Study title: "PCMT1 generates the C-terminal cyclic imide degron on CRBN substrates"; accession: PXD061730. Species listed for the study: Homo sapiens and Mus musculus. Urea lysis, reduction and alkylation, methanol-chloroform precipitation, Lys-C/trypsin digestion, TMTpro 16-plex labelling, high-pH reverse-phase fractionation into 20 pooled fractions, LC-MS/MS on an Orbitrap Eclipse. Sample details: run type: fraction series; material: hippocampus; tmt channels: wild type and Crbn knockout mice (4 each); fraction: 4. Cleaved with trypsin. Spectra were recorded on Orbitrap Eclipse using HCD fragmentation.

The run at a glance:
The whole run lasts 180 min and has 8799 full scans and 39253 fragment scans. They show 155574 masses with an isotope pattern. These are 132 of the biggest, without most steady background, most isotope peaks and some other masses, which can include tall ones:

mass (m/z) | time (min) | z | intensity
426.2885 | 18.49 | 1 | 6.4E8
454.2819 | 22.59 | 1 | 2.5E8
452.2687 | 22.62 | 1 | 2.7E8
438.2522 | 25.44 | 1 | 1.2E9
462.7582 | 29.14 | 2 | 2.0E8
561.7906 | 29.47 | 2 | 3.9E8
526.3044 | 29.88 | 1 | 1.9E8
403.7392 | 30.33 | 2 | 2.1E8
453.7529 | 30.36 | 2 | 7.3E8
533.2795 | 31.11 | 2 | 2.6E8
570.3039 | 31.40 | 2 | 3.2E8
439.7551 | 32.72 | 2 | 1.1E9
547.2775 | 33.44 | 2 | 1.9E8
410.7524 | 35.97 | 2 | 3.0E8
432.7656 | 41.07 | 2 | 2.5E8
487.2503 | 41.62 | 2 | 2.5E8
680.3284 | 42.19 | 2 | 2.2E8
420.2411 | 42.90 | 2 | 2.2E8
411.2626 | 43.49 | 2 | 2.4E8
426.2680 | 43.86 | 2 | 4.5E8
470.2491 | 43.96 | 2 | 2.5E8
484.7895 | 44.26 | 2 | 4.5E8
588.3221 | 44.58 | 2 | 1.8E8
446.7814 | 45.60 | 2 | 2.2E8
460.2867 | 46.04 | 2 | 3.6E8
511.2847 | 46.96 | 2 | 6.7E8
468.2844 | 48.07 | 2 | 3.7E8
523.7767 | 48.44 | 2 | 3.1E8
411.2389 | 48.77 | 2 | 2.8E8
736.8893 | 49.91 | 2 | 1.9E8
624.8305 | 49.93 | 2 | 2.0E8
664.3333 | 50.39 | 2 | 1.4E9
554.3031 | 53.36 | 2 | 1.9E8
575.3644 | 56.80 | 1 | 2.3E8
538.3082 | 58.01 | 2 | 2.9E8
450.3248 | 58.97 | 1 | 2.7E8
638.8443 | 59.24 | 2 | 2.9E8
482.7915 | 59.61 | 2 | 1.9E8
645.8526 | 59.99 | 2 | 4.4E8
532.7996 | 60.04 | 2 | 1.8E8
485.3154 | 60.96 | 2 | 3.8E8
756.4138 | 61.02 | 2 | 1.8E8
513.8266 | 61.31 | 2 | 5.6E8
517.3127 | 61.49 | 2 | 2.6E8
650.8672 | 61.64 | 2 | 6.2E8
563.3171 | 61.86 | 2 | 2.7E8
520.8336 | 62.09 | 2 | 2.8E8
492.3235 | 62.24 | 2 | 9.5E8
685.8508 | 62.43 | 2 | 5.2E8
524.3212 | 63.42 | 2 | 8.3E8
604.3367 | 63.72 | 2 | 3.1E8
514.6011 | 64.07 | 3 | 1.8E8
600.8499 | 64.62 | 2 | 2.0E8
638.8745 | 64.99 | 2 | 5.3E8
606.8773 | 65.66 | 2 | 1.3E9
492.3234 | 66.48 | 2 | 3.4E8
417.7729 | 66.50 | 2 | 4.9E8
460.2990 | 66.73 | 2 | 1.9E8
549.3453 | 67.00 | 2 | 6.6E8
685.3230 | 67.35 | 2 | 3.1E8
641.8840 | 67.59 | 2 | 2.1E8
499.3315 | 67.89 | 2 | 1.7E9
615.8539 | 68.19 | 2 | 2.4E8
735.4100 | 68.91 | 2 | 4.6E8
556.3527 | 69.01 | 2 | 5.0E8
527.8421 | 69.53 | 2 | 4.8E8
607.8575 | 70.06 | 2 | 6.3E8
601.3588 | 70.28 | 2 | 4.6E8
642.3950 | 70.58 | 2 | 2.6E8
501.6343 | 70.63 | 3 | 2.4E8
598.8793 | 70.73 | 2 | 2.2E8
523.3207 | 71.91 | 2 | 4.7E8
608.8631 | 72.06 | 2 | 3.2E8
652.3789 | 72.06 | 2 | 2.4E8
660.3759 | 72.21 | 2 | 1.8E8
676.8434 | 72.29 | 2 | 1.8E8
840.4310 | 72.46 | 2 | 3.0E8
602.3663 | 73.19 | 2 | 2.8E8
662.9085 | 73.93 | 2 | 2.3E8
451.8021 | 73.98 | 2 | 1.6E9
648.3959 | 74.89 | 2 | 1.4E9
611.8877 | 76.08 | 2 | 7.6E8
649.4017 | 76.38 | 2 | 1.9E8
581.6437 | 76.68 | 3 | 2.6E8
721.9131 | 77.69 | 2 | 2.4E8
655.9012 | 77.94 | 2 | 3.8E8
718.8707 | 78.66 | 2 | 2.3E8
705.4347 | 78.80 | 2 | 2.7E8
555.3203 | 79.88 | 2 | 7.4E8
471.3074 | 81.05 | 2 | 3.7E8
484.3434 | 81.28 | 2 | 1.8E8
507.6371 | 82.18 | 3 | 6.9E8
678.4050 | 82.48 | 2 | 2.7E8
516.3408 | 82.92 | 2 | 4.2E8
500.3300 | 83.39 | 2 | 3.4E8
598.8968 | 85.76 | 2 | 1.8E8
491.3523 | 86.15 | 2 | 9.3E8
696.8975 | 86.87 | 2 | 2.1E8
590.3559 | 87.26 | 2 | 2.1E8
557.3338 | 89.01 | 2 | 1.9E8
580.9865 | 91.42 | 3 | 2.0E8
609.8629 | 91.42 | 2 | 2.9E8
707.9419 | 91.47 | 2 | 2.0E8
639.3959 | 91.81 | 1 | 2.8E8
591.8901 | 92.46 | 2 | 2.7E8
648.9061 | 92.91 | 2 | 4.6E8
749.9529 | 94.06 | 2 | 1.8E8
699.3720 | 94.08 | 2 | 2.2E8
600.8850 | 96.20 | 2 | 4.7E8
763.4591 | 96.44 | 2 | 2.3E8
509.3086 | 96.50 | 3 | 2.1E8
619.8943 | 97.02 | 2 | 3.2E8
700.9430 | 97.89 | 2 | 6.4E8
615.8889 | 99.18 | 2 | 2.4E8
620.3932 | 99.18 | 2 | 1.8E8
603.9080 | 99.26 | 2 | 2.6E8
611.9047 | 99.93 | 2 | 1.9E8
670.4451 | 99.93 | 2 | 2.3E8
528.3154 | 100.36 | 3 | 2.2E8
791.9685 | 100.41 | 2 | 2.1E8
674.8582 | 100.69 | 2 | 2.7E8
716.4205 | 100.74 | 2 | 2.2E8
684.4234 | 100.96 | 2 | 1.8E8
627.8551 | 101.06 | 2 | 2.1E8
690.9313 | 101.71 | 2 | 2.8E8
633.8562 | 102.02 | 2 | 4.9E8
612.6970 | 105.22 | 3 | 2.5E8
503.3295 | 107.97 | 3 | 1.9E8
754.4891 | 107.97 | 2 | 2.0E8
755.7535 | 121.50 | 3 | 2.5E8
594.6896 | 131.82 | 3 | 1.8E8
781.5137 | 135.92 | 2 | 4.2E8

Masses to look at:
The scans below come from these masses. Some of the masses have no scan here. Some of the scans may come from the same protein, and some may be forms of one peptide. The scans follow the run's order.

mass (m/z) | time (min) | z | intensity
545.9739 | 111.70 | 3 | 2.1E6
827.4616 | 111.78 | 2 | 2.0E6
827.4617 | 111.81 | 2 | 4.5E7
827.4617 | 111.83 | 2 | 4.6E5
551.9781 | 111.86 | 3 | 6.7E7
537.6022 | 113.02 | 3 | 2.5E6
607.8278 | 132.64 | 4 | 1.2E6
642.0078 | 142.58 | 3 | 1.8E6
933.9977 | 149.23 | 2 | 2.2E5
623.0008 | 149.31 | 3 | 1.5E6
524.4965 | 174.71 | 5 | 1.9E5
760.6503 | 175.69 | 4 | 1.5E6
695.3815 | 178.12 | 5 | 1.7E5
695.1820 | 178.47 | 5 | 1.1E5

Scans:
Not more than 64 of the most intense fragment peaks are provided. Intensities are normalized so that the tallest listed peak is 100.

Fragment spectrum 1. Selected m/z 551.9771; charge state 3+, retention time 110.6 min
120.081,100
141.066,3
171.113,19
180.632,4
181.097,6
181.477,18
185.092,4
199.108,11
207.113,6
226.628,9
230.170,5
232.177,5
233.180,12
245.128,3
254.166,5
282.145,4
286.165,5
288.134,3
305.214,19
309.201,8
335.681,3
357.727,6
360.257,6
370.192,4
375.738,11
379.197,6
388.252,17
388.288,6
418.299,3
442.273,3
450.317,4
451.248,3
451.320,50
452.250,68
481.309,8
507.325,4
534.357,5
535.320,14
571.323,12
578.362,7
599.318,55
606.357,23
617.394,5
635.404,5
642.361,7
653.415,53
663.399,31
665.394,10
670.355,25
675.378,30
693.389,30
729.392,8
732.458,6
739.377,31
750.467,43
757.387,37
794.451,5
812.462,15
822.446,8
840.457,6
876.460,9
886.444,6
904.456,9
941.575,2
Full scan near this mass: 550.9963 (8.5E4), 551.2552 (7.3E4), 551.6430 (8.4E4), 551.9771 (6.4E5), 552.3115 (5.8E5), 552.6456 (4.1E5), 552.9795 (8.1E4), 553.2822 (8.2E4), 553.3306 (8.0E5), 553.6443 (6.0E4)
Suggested sequence: (tmtpro)-M(ox)FASFPTTK(tmtpro)
Match confidence: 99%
Protein: Alpha globin 1 (Hba-a1, Q91VB8)
Marked peaks:
  120.081 Imm-F
  171.113 PT-CO internal
  181.097 PT-H2O internal
  199.108 PT internal
  245.128 FP internal
  305.214 intact tag
  375.738 y4^2
  451.320 y1
  452.250 b1
  534.357 y2-H2O
  535.320 b2-CH4SO
  571.323 a2
  599.318 b2
  606.357 b3-CH4SO
  635.404 y3-H2O
  642.361 a3
  653.415 y3
  670.355 b3
  693.389 b4-CH4SO
  729.392 a4
  732.458 y4-H2O
  739.377 b4-H2O
  750.467 y4
  757.387 b4
  840.457 b5-CH4SO
  876.460 a5
  886.444 b5-H2O
  904.456 b5

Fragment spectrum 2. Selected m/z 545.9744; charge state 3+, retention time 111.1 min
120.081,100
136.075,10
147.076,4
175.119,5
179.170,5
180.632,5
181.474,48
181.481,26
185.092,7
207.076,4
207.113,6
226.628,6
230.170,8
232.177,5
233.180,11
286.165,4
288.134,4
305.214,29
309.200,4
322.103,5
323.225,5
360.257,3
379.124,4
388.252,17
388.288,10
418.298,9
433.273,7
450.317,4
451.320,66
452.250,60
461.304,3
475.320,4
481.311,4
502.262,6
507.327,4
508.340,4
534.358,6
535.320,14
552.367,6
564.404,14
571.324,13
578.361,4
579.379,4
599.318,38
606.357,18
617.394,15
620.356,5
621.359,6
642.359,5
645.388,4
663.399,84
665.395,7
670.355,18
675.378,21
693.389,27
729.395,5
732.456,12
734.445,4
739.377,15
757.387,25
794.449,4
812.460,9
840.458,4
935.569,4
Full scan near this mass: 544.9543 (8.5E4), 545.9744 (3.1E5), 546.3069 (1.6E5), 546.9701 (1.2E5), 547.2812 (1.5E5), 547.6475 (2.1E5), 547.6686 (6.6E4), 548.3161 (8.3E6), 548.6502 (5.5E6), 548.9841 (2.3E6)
Relative to scan 1, the neutral mass is about 18.01 Da lighter. The peaks in common include scan 1's b1, b2, b3, b4 and y1. Moved by the same mass: scan 1's y4 to 732.456.
Suggested sequence: (tmtpro)-M(ox)FASFPT(-h2o)TK(tmtpro)
Match confidence: 75%
Close rivals: (tmtpro)-M(ox)FASFPTT(-h2o)K(tmtpro), 15%
The fragments leave the site open.
Protein: Alpha globin 1 (Hba-a1, Q91VB8)
Marked peaks (first sequence):
  120.081 Imm-F
  185.092 T(-h2o)T internal
  305.214 intact tag
  309.200 y3-H2O^2
  451.320 y1
  452.250 b1
  534.358 y2-H2O
  535.320 b2-CH4SO
  552.367 y2
  571.324 a2
  599.318 b2
  606.357 b3-CH4SO
  617.394 y3-H2O
  642.359 a3
  670.355 b3
  693.389 b4-CH4SO
  729.395 a4
  732.456 y4
  739.377 b4-H2O
  757.387 b4
  840.458 b5-CH4SO

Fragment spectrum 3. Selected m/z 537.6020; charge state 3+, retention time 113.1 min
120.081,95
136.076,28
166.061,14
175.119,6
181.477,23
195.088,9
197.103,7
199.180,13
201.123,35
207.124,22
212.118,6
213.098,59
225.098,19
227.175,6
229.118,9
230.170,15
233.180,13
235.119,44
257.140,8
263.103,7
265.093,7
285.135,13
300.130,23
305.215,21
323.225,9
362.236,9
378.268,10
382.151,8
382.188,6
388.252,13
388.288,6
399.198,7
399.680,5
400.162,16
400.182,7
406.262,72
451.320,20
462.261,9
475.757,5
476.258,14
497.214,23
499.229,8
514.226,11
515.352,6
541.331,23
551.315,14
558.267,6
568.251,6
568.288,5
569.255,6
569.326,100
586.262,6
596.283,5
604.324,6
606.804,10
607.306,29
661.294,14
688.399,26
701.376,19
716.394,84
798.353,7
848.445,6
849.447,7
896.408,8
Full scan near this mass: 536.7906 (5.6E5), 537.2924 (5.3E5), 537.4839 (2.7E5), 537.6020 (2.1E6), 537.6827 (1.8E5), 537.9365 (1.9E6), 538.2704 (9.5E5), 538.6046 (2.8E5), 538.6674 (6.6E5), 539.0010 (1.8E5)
Suggested sequence: (tmtpro)-TYFPHFDVSHG
Match confidence: 99%
Protein: Alpha globin 1 (Hba-a1, Q91VB8)
Marked peaks:
  120.081 Imm-F
  136.076 Imm-Y
  195.088 y2-H2O
  197.103 SH-CO internal
  207.124 PH-CO internal
  213.098 y2
  225.098 SH internal
  235.119 PH internal
  257.140 HF-CO internal
  263.103 FD internal
  285.135 HF internal
  300.130 y3
  305.215 intact tag
  378.268 a1
  382.188 FPH internal
  399.198 y4
  399.680 y7^2
  400.162 HFD internal
  406.262 b1
  475.757 b5^2
  497.214 PHFD internal
  499.229 HFDV internal
  514.226 y5
  541.331 a2
  551.315 b2-H2O
  569.326 b2
  596.283 PHFDV internal
  606.804 b7^2
  661.294 y6
  688.399 a3
  716.394 b3
  798.353 y7

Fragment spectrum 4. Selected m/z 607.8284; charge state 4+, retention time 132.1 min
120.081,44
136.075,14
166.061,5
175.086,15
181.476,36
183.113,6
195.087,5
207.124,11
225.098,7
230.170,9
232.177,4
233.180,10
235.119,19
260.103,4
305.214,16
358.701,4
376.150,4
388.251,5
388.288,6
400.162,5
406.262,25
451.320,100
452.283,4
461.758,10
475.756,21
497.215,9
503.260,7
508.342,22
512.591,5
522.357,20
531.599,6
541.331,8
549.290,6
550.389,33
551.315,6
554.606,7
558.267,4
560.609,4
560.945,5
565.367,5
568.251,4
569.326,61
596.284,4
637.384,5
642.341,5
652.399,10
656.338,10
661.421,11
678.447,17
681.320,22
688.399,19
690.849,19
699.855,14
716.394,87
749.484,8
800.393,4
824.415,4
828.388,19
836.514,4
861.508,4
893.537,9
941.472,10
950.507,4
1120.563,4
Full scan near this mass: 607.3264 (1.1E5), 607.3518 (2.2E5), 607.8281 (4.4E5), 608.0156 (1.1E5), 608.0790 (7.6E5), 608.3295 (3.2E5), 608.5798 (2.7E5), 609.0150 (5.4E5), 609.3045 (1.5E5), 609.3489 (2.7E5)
Relative to scan 3, the neutral mass is about 817.50 Da heavier. Recurring here: that scan's b1, b2, b3 and b5^2.
Suggested sequence: (tmtpro)-TYFPHFDVSHGSAQVK(tmtpro)
Match confidence: 99%
Protein: Alpha globin 1 (Hba-a1, Q91VB8)
Marked peaks:
  120.081 Imm-F
  136.075 Imm-Y
  195.087 HG internal
  207.124 PH-CO internal
  225.098 SH internal
  235.119 PH internal
  305.214 intact tag
  400.162 HFD internal
  406.262 b1
  451.320 y1
  475.756 b5^2
  497.215 PHFD internal
  512.591 b10^3
  531.599 b11^3
  541.331 a2
  549.290 b6^2
  550.389 y2
  551.315 b2-H2O
  560.609 b12^3
  560.945 b12^3+i
  569.326 b2
  596.284 PHFDV internal
  656.338 b8^2
  661.421 y3-NH3
  678.447 y3
  688.399 a3
  690.849 b9-H2O^2
  699.855 b9^2
  716.394 b3
  749.484 y4
  836.514 y5
  893.537 y6
  950.507 b5

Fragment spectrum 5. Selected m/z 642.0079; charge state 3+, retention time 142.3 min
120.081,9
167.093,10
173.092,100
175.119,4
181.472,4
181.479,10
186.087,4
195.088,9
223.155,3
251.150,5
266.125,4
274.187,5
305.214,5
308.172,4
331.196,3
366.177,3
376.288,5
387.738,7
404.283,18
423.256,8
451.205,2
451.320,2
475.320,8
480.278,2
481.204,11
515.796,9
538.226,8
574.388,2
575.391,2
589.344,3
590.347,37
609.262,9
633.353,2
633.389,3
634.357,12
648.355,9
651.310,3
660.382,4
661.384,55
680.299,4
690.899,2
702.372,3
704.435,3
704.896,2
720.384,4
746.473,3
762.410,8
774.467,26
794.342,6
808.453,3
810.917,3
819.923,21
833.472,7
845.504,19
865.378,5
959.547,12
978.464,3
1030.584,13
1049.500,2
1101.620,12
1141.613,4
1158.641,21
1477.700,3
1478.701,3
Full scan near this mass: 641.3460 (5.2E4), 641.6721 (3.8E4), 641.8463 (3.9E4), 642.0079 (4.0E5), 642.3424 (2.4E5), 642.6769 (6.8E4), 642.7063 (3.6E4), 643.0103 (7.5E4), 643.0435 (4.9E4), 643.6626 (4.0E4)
Suggested sequence: (tmtpro)-VADALANAAGHLDDLPG
Match confidence: 99%
Protein: Alpha globin 1 (Hba-a1, Q91VB8)
Marked peaks:
  167.093 GH-CO internal
  173.092 y2
  186.087 AN internal
  195.088 GH internal
  223.155 HL-CO internal
  251.150 HL internal
  266.125 AGH internal
  305.214 intact tag
  308.172 GHL internal
  366.177 HLD internal
  376.288 a1
  404.283 b1
  475.320 b2
  481.204 HLDD internal
  590.347 b3
  633.389 a4
  648.355 b11^2
  661.384 b4
  704.896 b12^2
  746.473 a5
  762.410 b13^2
  774.467 b5
  810.917 b14-H2O^2
  819.923 b14^2
  845.504 b6
  959.547 b7
  1030.584 b8
  1101.620 b9
  1141.613 b10-NH3
  1158.641 b10

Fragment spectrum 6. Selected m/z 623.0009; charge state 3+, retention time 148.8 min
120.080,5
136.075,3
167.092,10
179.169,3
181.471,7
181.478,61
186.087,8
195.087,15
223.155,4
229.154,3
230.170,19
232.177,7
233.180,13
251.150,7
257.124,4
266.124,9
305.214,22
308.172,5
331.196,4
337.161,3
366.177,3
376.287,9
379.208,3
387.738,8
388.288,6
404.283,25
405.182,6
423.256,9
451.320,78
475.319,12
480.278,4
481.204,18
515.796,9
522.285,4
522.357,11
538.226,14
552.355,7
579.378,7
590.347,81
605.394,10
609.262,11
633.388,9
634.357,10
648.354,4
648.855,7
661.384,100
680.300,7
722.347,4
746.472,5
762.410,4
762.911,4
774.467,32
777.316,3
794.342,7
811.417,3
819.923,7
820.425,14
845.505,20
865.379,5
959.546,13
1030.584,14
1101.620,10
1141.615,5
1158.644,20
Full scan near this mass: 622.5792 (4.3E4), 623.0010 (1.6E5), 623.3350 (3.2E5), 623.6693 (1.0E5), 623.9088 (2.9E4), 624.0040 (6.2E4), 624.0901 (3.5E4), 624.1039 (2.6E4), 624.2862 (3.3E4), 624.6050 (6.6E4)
Relative to scan 5, this peptide measures about 57.02 Da lighter. Recurring here: scan 5's b6, b7, b8, b9, b10, b11^2, b13^2 and b14^2.
Suggested sequence: (tmtpro)-VADALANAAGHLDDLP
Match confidence: 99%
Protein: Alpha globin 1 (Hba-a1, Q91VB8)
Marked peaks:
  167.092 GH-CO internal
  186.087 AN internal
  195.087 GH internal
  223.155 HL-CO internal
  229.154 y2
  251.150 HL internal
  257.124 ANA internal
  266.124 AGH internal
  305.214 intact tag
  308.172 GHL internal
  337.161 AAGH internal
  366.177 HLD internal
  376.287 a1
  379.208 AGHL internal
  404.283 b1
  475.319 b2
  481.204 HLDD internal
  590.347 b3
  633.388 a4
  648.354 b11^2
  661.384 b4
  746.472 a5
  762.410 b13^2
  762.911 b13^2+i
  774.467 b5
  811.417 b14-NH3^2
  819.923 b14^2
  845.505 b6
  959.546 b7
  1030.584 b8
  1101.620 b9
  1141.615 b10-NH3
  1158.644 b10

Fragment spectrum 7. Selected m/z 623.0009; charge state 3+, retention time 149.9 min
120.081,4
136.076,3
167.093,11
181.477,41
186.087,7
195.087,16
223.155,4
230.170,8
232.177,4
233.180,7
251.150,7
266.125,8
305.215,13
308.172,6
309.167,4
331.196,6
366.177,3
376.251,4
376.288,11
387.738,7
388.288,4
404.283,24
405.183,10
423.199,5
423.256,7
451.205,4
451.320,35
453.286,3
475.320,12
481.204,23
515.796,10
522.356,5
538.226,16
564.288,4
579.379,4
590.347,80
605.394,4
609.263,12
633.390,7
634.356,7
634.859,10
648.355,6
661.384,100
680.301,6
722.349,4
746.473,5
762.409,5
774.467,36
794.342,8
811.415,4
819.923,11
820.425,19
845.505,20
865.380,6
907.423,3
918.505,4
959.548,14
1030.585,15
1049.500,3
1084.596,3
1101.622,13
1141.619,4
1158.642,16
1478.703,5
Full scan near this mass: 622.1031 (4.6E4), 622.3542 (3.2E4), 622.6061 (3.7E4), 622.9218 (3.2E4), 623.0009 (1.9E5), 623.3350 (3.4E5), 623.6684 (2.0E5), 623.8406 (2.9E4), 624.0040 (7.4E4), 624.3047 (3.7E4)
Same precursor as scan 6. Recurring here: that scan's b6, b7, b8, b9, b10, b11^2, b13^2 and b14^2.
Suggested sequence: (tmtpro)-VADALANAAGHLDDLP
Match confidence: 99%
Protein: Alpha globin 1 (Hba-a1, Q91VB8)
Marked peaks:
  167.093 GH-CO internal
  186.087 AN internal
  195.087 GH internal
  223.155 HL-CO internal
  251.150 HL internal
  266.125 AGH internal
  305.215 intact tag
  308.172 GHL internal
  366.177 HLD internal
  376.288 a1
  404.283 b1
  423.199 GHLD internal
  475.320 b2
  481.204 HLDD internal
  590.347 b3
  633.390 a4
  648.355 b11^2
  661.384 b4
  746.473 a5
  762.409 b13^2
  774.467 b5
  811.415 b14-NH3^2
  819.923 b14^2
  820.425 b14^2+i
  845.505 b6
  959.548 b7
  1030.585 b8
  1084.596 b9-NH3
  1101.622 b9
  1141.619 b10-NH3
  1158.642 b10

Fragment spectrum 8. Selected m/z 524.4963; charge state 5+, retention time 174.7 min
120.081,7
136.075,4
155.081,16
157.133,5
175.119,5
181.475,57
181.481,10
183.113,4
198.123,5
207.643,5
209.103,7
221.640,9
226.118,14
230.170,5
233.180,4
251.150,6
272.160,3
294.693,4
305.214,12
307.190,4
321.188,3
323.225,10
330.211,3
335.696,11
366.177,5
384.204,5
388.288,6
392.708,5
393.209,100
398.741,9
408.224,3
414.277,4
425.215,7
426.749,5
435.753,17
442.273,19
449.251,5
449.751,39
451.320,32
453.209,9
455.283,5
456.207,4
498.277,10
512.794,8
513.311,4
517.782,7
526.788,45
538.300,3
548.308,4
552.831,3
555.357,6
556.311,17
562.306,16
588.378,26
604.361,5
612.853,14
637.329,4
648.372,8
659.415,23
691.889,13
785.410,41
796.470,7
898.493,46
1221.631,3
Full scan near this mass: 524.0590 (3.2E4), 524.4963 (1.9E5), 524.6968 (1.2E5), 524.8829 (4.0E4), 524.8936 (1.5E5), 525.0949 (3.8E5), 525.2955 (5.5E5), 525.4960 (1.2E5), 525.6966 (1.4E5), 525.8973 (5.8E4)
Suggested sequence: (tmtpro)-HLDDLPGALSALSDLHAHK(tmtpro)
Match confidence: 99%
Protein: Alpha globin 1 (Hba-a1, Q91VB8)
Marked peaks:
  155.081 PG internal
  209.103 HA internal
  221.640 b1^2
  226.118 PGA internal
  251.150 LH internal
  272.160 ALS internal
  294.693 y2^2
  305.214 intact tag
  330.211 y3^2
  335.696 b3^2
  366.177 DLH internal
  384.204 b4-H2O^2
  393.209 b4^2
  398.741 y4^2
  414.277 a1
  442.273 b1
  449.751 b5^2
  451.320 y1
  453.209 SDLH internal
  455.283 y5^2
  498.277 b6^2
  512.794 y6^2
  517.782 b7-H2O^2
  526.788 b7^2
  555.357 b2
  556.311 y7^2
  562.306 b8^2
  588.378 y2
  612.853 y8^2
  648.372 y9^2
  659.415 y3
  691.889 y10^2
  785.410 b4
  796.470 y4
  898.493 b5

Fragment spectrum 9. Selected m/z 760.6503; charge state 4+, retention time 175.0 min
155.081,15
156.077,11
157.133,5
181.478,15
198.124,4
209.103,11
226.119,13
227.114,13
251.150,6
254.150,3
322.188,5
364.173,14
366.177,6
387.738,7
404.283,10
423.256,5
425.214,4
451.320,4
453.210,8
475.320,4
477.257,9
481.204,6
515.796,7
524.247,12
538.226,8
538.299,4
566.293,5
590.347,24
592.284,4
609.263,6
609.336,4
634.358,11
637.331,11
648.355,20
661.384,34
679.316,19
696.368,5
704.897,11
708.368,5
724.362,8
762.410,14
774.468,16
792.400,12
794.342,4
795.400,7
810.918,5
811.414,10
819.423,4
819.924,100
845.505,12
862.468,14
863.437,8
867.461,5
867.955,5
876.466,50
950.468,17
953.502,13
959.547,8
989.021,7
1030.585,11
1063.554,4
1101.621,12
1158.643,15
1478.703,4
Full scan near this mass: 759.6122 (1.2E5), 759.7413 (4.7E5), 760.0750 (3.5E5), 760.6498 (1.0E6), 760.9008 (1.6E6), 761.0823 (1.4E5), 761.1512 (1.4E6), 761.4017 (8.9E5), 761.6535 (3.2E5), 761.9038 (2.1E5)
Relative to scan 5, this peptide measures about 1115.57 Da heavier. Recurring here: scan 5's b7, b8, b9, b10, b11^2, b12^2, b13^2 and b14^2.
Suggested sequence: (tmtpro)-VADALANAAGHLDDLPGALSALSDLHAH
Match confidence: 99%
Protein: Alpha globin 1 (Hba-a1, Q91VB8)
Marked peaks:
  155.081 PG internal
  156.077 y1
  209.103 y2-H2O
  226.119 PGA internal
  227.114 y2
  251.150 HL internal
  322.188 LHA internal
  364.173 y3
  366.177 HLD internal
  404.283 b1
  453.210 SDLH internal
  475.320 b2
  477.257 y4
  481.204 HLDD internal
  590.347 b3
  592.284 y5
  648.355 b11^2
  661.384 b4
  679.316 y6
  704.897 b12^2
  762.410 b13^2
  774.468 b5
  792.400 y7
  810.918 b14-H2O^2
  811.414 b14-NH3^2
  819.924 b14^2
  845.505 b6
  863.437 y8
  867.461 b15-H2O^2
  867.955 b15-NH3^2
  876.466 b15^2
  950.468 y9
  953.502 b17^2
  959.547 b7
  989.021 b18^2
  1030.585 b8
  1063.554 y10
  1101.621 b9
  1158.643 b10

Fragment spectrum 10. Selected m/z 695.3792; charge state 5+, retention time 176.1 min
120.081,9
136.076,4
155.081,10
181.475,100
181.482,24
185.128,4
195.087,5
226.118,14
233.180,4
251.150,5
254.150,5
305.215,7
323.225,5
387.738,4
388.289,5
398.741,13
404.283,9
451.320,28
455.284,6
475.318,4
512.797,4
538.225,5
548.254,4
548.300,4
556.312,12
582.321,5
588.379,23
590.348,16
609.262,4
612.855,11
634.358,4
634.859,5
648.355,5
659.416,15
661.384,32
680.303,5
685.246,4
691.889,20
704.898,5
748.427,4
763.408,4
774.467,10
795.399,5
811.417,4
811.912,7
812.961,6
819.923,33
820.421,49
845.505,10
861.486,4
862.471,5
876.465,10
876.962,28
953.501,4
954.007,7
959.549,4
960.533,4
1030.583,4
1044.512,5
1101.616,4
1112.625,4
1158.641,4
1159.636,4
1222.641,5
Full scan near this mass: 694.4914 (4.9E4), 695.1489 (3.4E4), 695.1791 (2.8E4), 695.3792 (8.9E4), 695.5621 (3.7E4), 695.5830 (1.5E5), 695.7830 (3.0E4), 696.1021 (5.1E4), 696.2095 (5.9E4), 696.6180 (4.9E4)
Suggested sequence: none found

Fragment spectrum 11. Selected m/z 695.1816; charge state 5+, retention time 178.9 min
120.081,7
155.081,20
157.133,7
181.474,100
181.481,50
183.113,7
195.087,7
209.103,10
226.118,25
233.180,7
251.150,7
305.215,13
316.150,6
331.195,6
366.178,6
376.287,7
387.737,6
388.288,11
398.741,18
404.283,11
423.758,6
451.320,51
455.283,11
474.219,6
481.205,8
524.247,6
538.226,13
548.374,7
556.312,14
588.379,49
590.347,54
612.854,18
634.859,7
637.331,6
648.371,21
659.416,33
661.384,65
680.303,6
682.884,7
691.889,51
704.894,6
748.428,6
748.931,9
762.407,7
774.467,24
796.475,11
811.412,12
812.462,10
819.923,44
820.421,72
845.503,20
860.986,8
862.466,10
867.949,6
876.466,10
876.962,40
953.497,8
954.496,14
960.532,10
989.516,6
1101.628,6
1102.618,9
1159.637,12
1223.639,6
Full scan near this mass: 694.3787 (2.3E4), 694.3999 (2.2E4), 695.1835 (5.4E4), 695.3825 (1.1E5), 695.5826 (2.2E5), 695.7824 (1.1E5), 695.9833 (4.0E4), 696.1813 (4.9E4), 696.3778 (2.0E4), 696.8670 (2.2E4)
Against scan 9, the neutral mass is about 432.30 Da heavier. Recurring here: that scan's b5, b6, b9, b12^2, b13^2, b14^2, b15^2 and b17^2. Shifted by that mass: that scan's y1 to 588.379 (y2 here), y2 to 659.416 (y3 here), y3 to 796.475 (y4 here).
Suggested sequence: (tmtpro)-VADALANAAGHLDDLPGALSALSDLHAHK(tmtpro)
Match confidence: 99%
Protein: Alpha globin 1 (Hba-a1, Q91VB8)
Marked peaks:
  155.081 PG internal
  195.087 GH internal
  209.103 HA internal
  226.118 PGA internal
  251.150 HL internal
  305.215 intact tag
  316.150 LSD internal
  366.178 HLD internal
  376.287 a1
  398.741 y4^2
  404.283 b1
  451.320 y1
  455.283 y5^2
  481.205 HLDD internal
  556.312 y7^2
  588.379 y2
  590.347 b3
  612.854 y8^2
  648.371 y9^2
  659.416 y3
  661.384 b4
  682.884 y10-H2O^2
  691.889 y10^2
  704.894 b12^2
  748.428 y11^2
  748.931 y11^2+i
  762.407 b13^2
  774.467 b5
  796.475 y4
  811.412 b14-NH3^2
  812.462 y13^2
  819.923 b14^2
  820.421 b14^2+i
  845.503 b6
  860.986 y14^2
  867.949 b15-NH3^2
  876.466 b15^2
  953.497 b17^2
  1101.628 b9

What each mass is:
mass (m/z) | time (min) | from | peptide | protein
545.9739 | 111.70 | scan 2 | (tmtpro)-M(ox)FASFPT(-h2o)TK(tmtpro) (site uncertain) | Hba-a1
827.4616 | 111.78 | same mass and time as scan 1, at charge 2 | (tmtpro)-M(ox)FASFPTTK(tmtpro) | Hba-a1
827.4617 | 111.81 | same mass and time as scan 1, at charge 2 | (tmtpro)-M(ox)FASFPTTK(tmtpro) | Hba-a1
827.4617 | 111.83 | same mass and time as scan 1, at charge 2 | (tmtpro)-M(ox)FASFPTTK(tmtpro) | Hba-a1
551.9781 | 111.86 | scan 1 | (tmtpro)-M(ox)FASFPTTK(tmtpro) | Hba-a1
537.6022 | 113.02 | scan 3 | (tmtpro)-TYFPHFDVSHG | Hba-a1
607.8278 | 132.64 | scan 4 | (tmtpro)-TYFPHFDVSHGSAQVK(tmtpro) | Hba-a1
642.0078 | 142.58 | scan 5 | (tmtpro)-VADALANAAGHLDDLPG | Hba-a1
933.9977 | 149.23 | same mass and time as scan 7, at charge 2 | (tmtpro)-VADALANAAGHLDDLP | Hba-a1
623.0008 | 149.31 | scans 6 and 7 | (tmtpro)-VADALANAAGHLDDLP | Hba-a1
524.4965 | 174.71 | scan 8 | (tmtpro)-HLDDLPGALSALSDLHAHK(tmtpro) | Hba-a1
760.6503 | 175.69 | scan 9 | (tmtpro)-VADALANAAGHLDDLPGALSALSDLHAH | Hba-a1
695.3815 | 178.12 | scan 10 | unassigned | -
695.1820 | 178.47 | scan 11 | (tmtpro)-VADALANAAGHLDDLPGALSALSDLHAHK(tmtpro) | Hba-a1

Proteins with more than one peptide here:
- Scans 1, 2, 3, 4, 5, 6, 7, 8, 9 and 11: 8 peptides of Alpha globin 1 (Hba-a1, Q91VB8). These scans cover residues 33-57 and 63-91 of its 142 residues.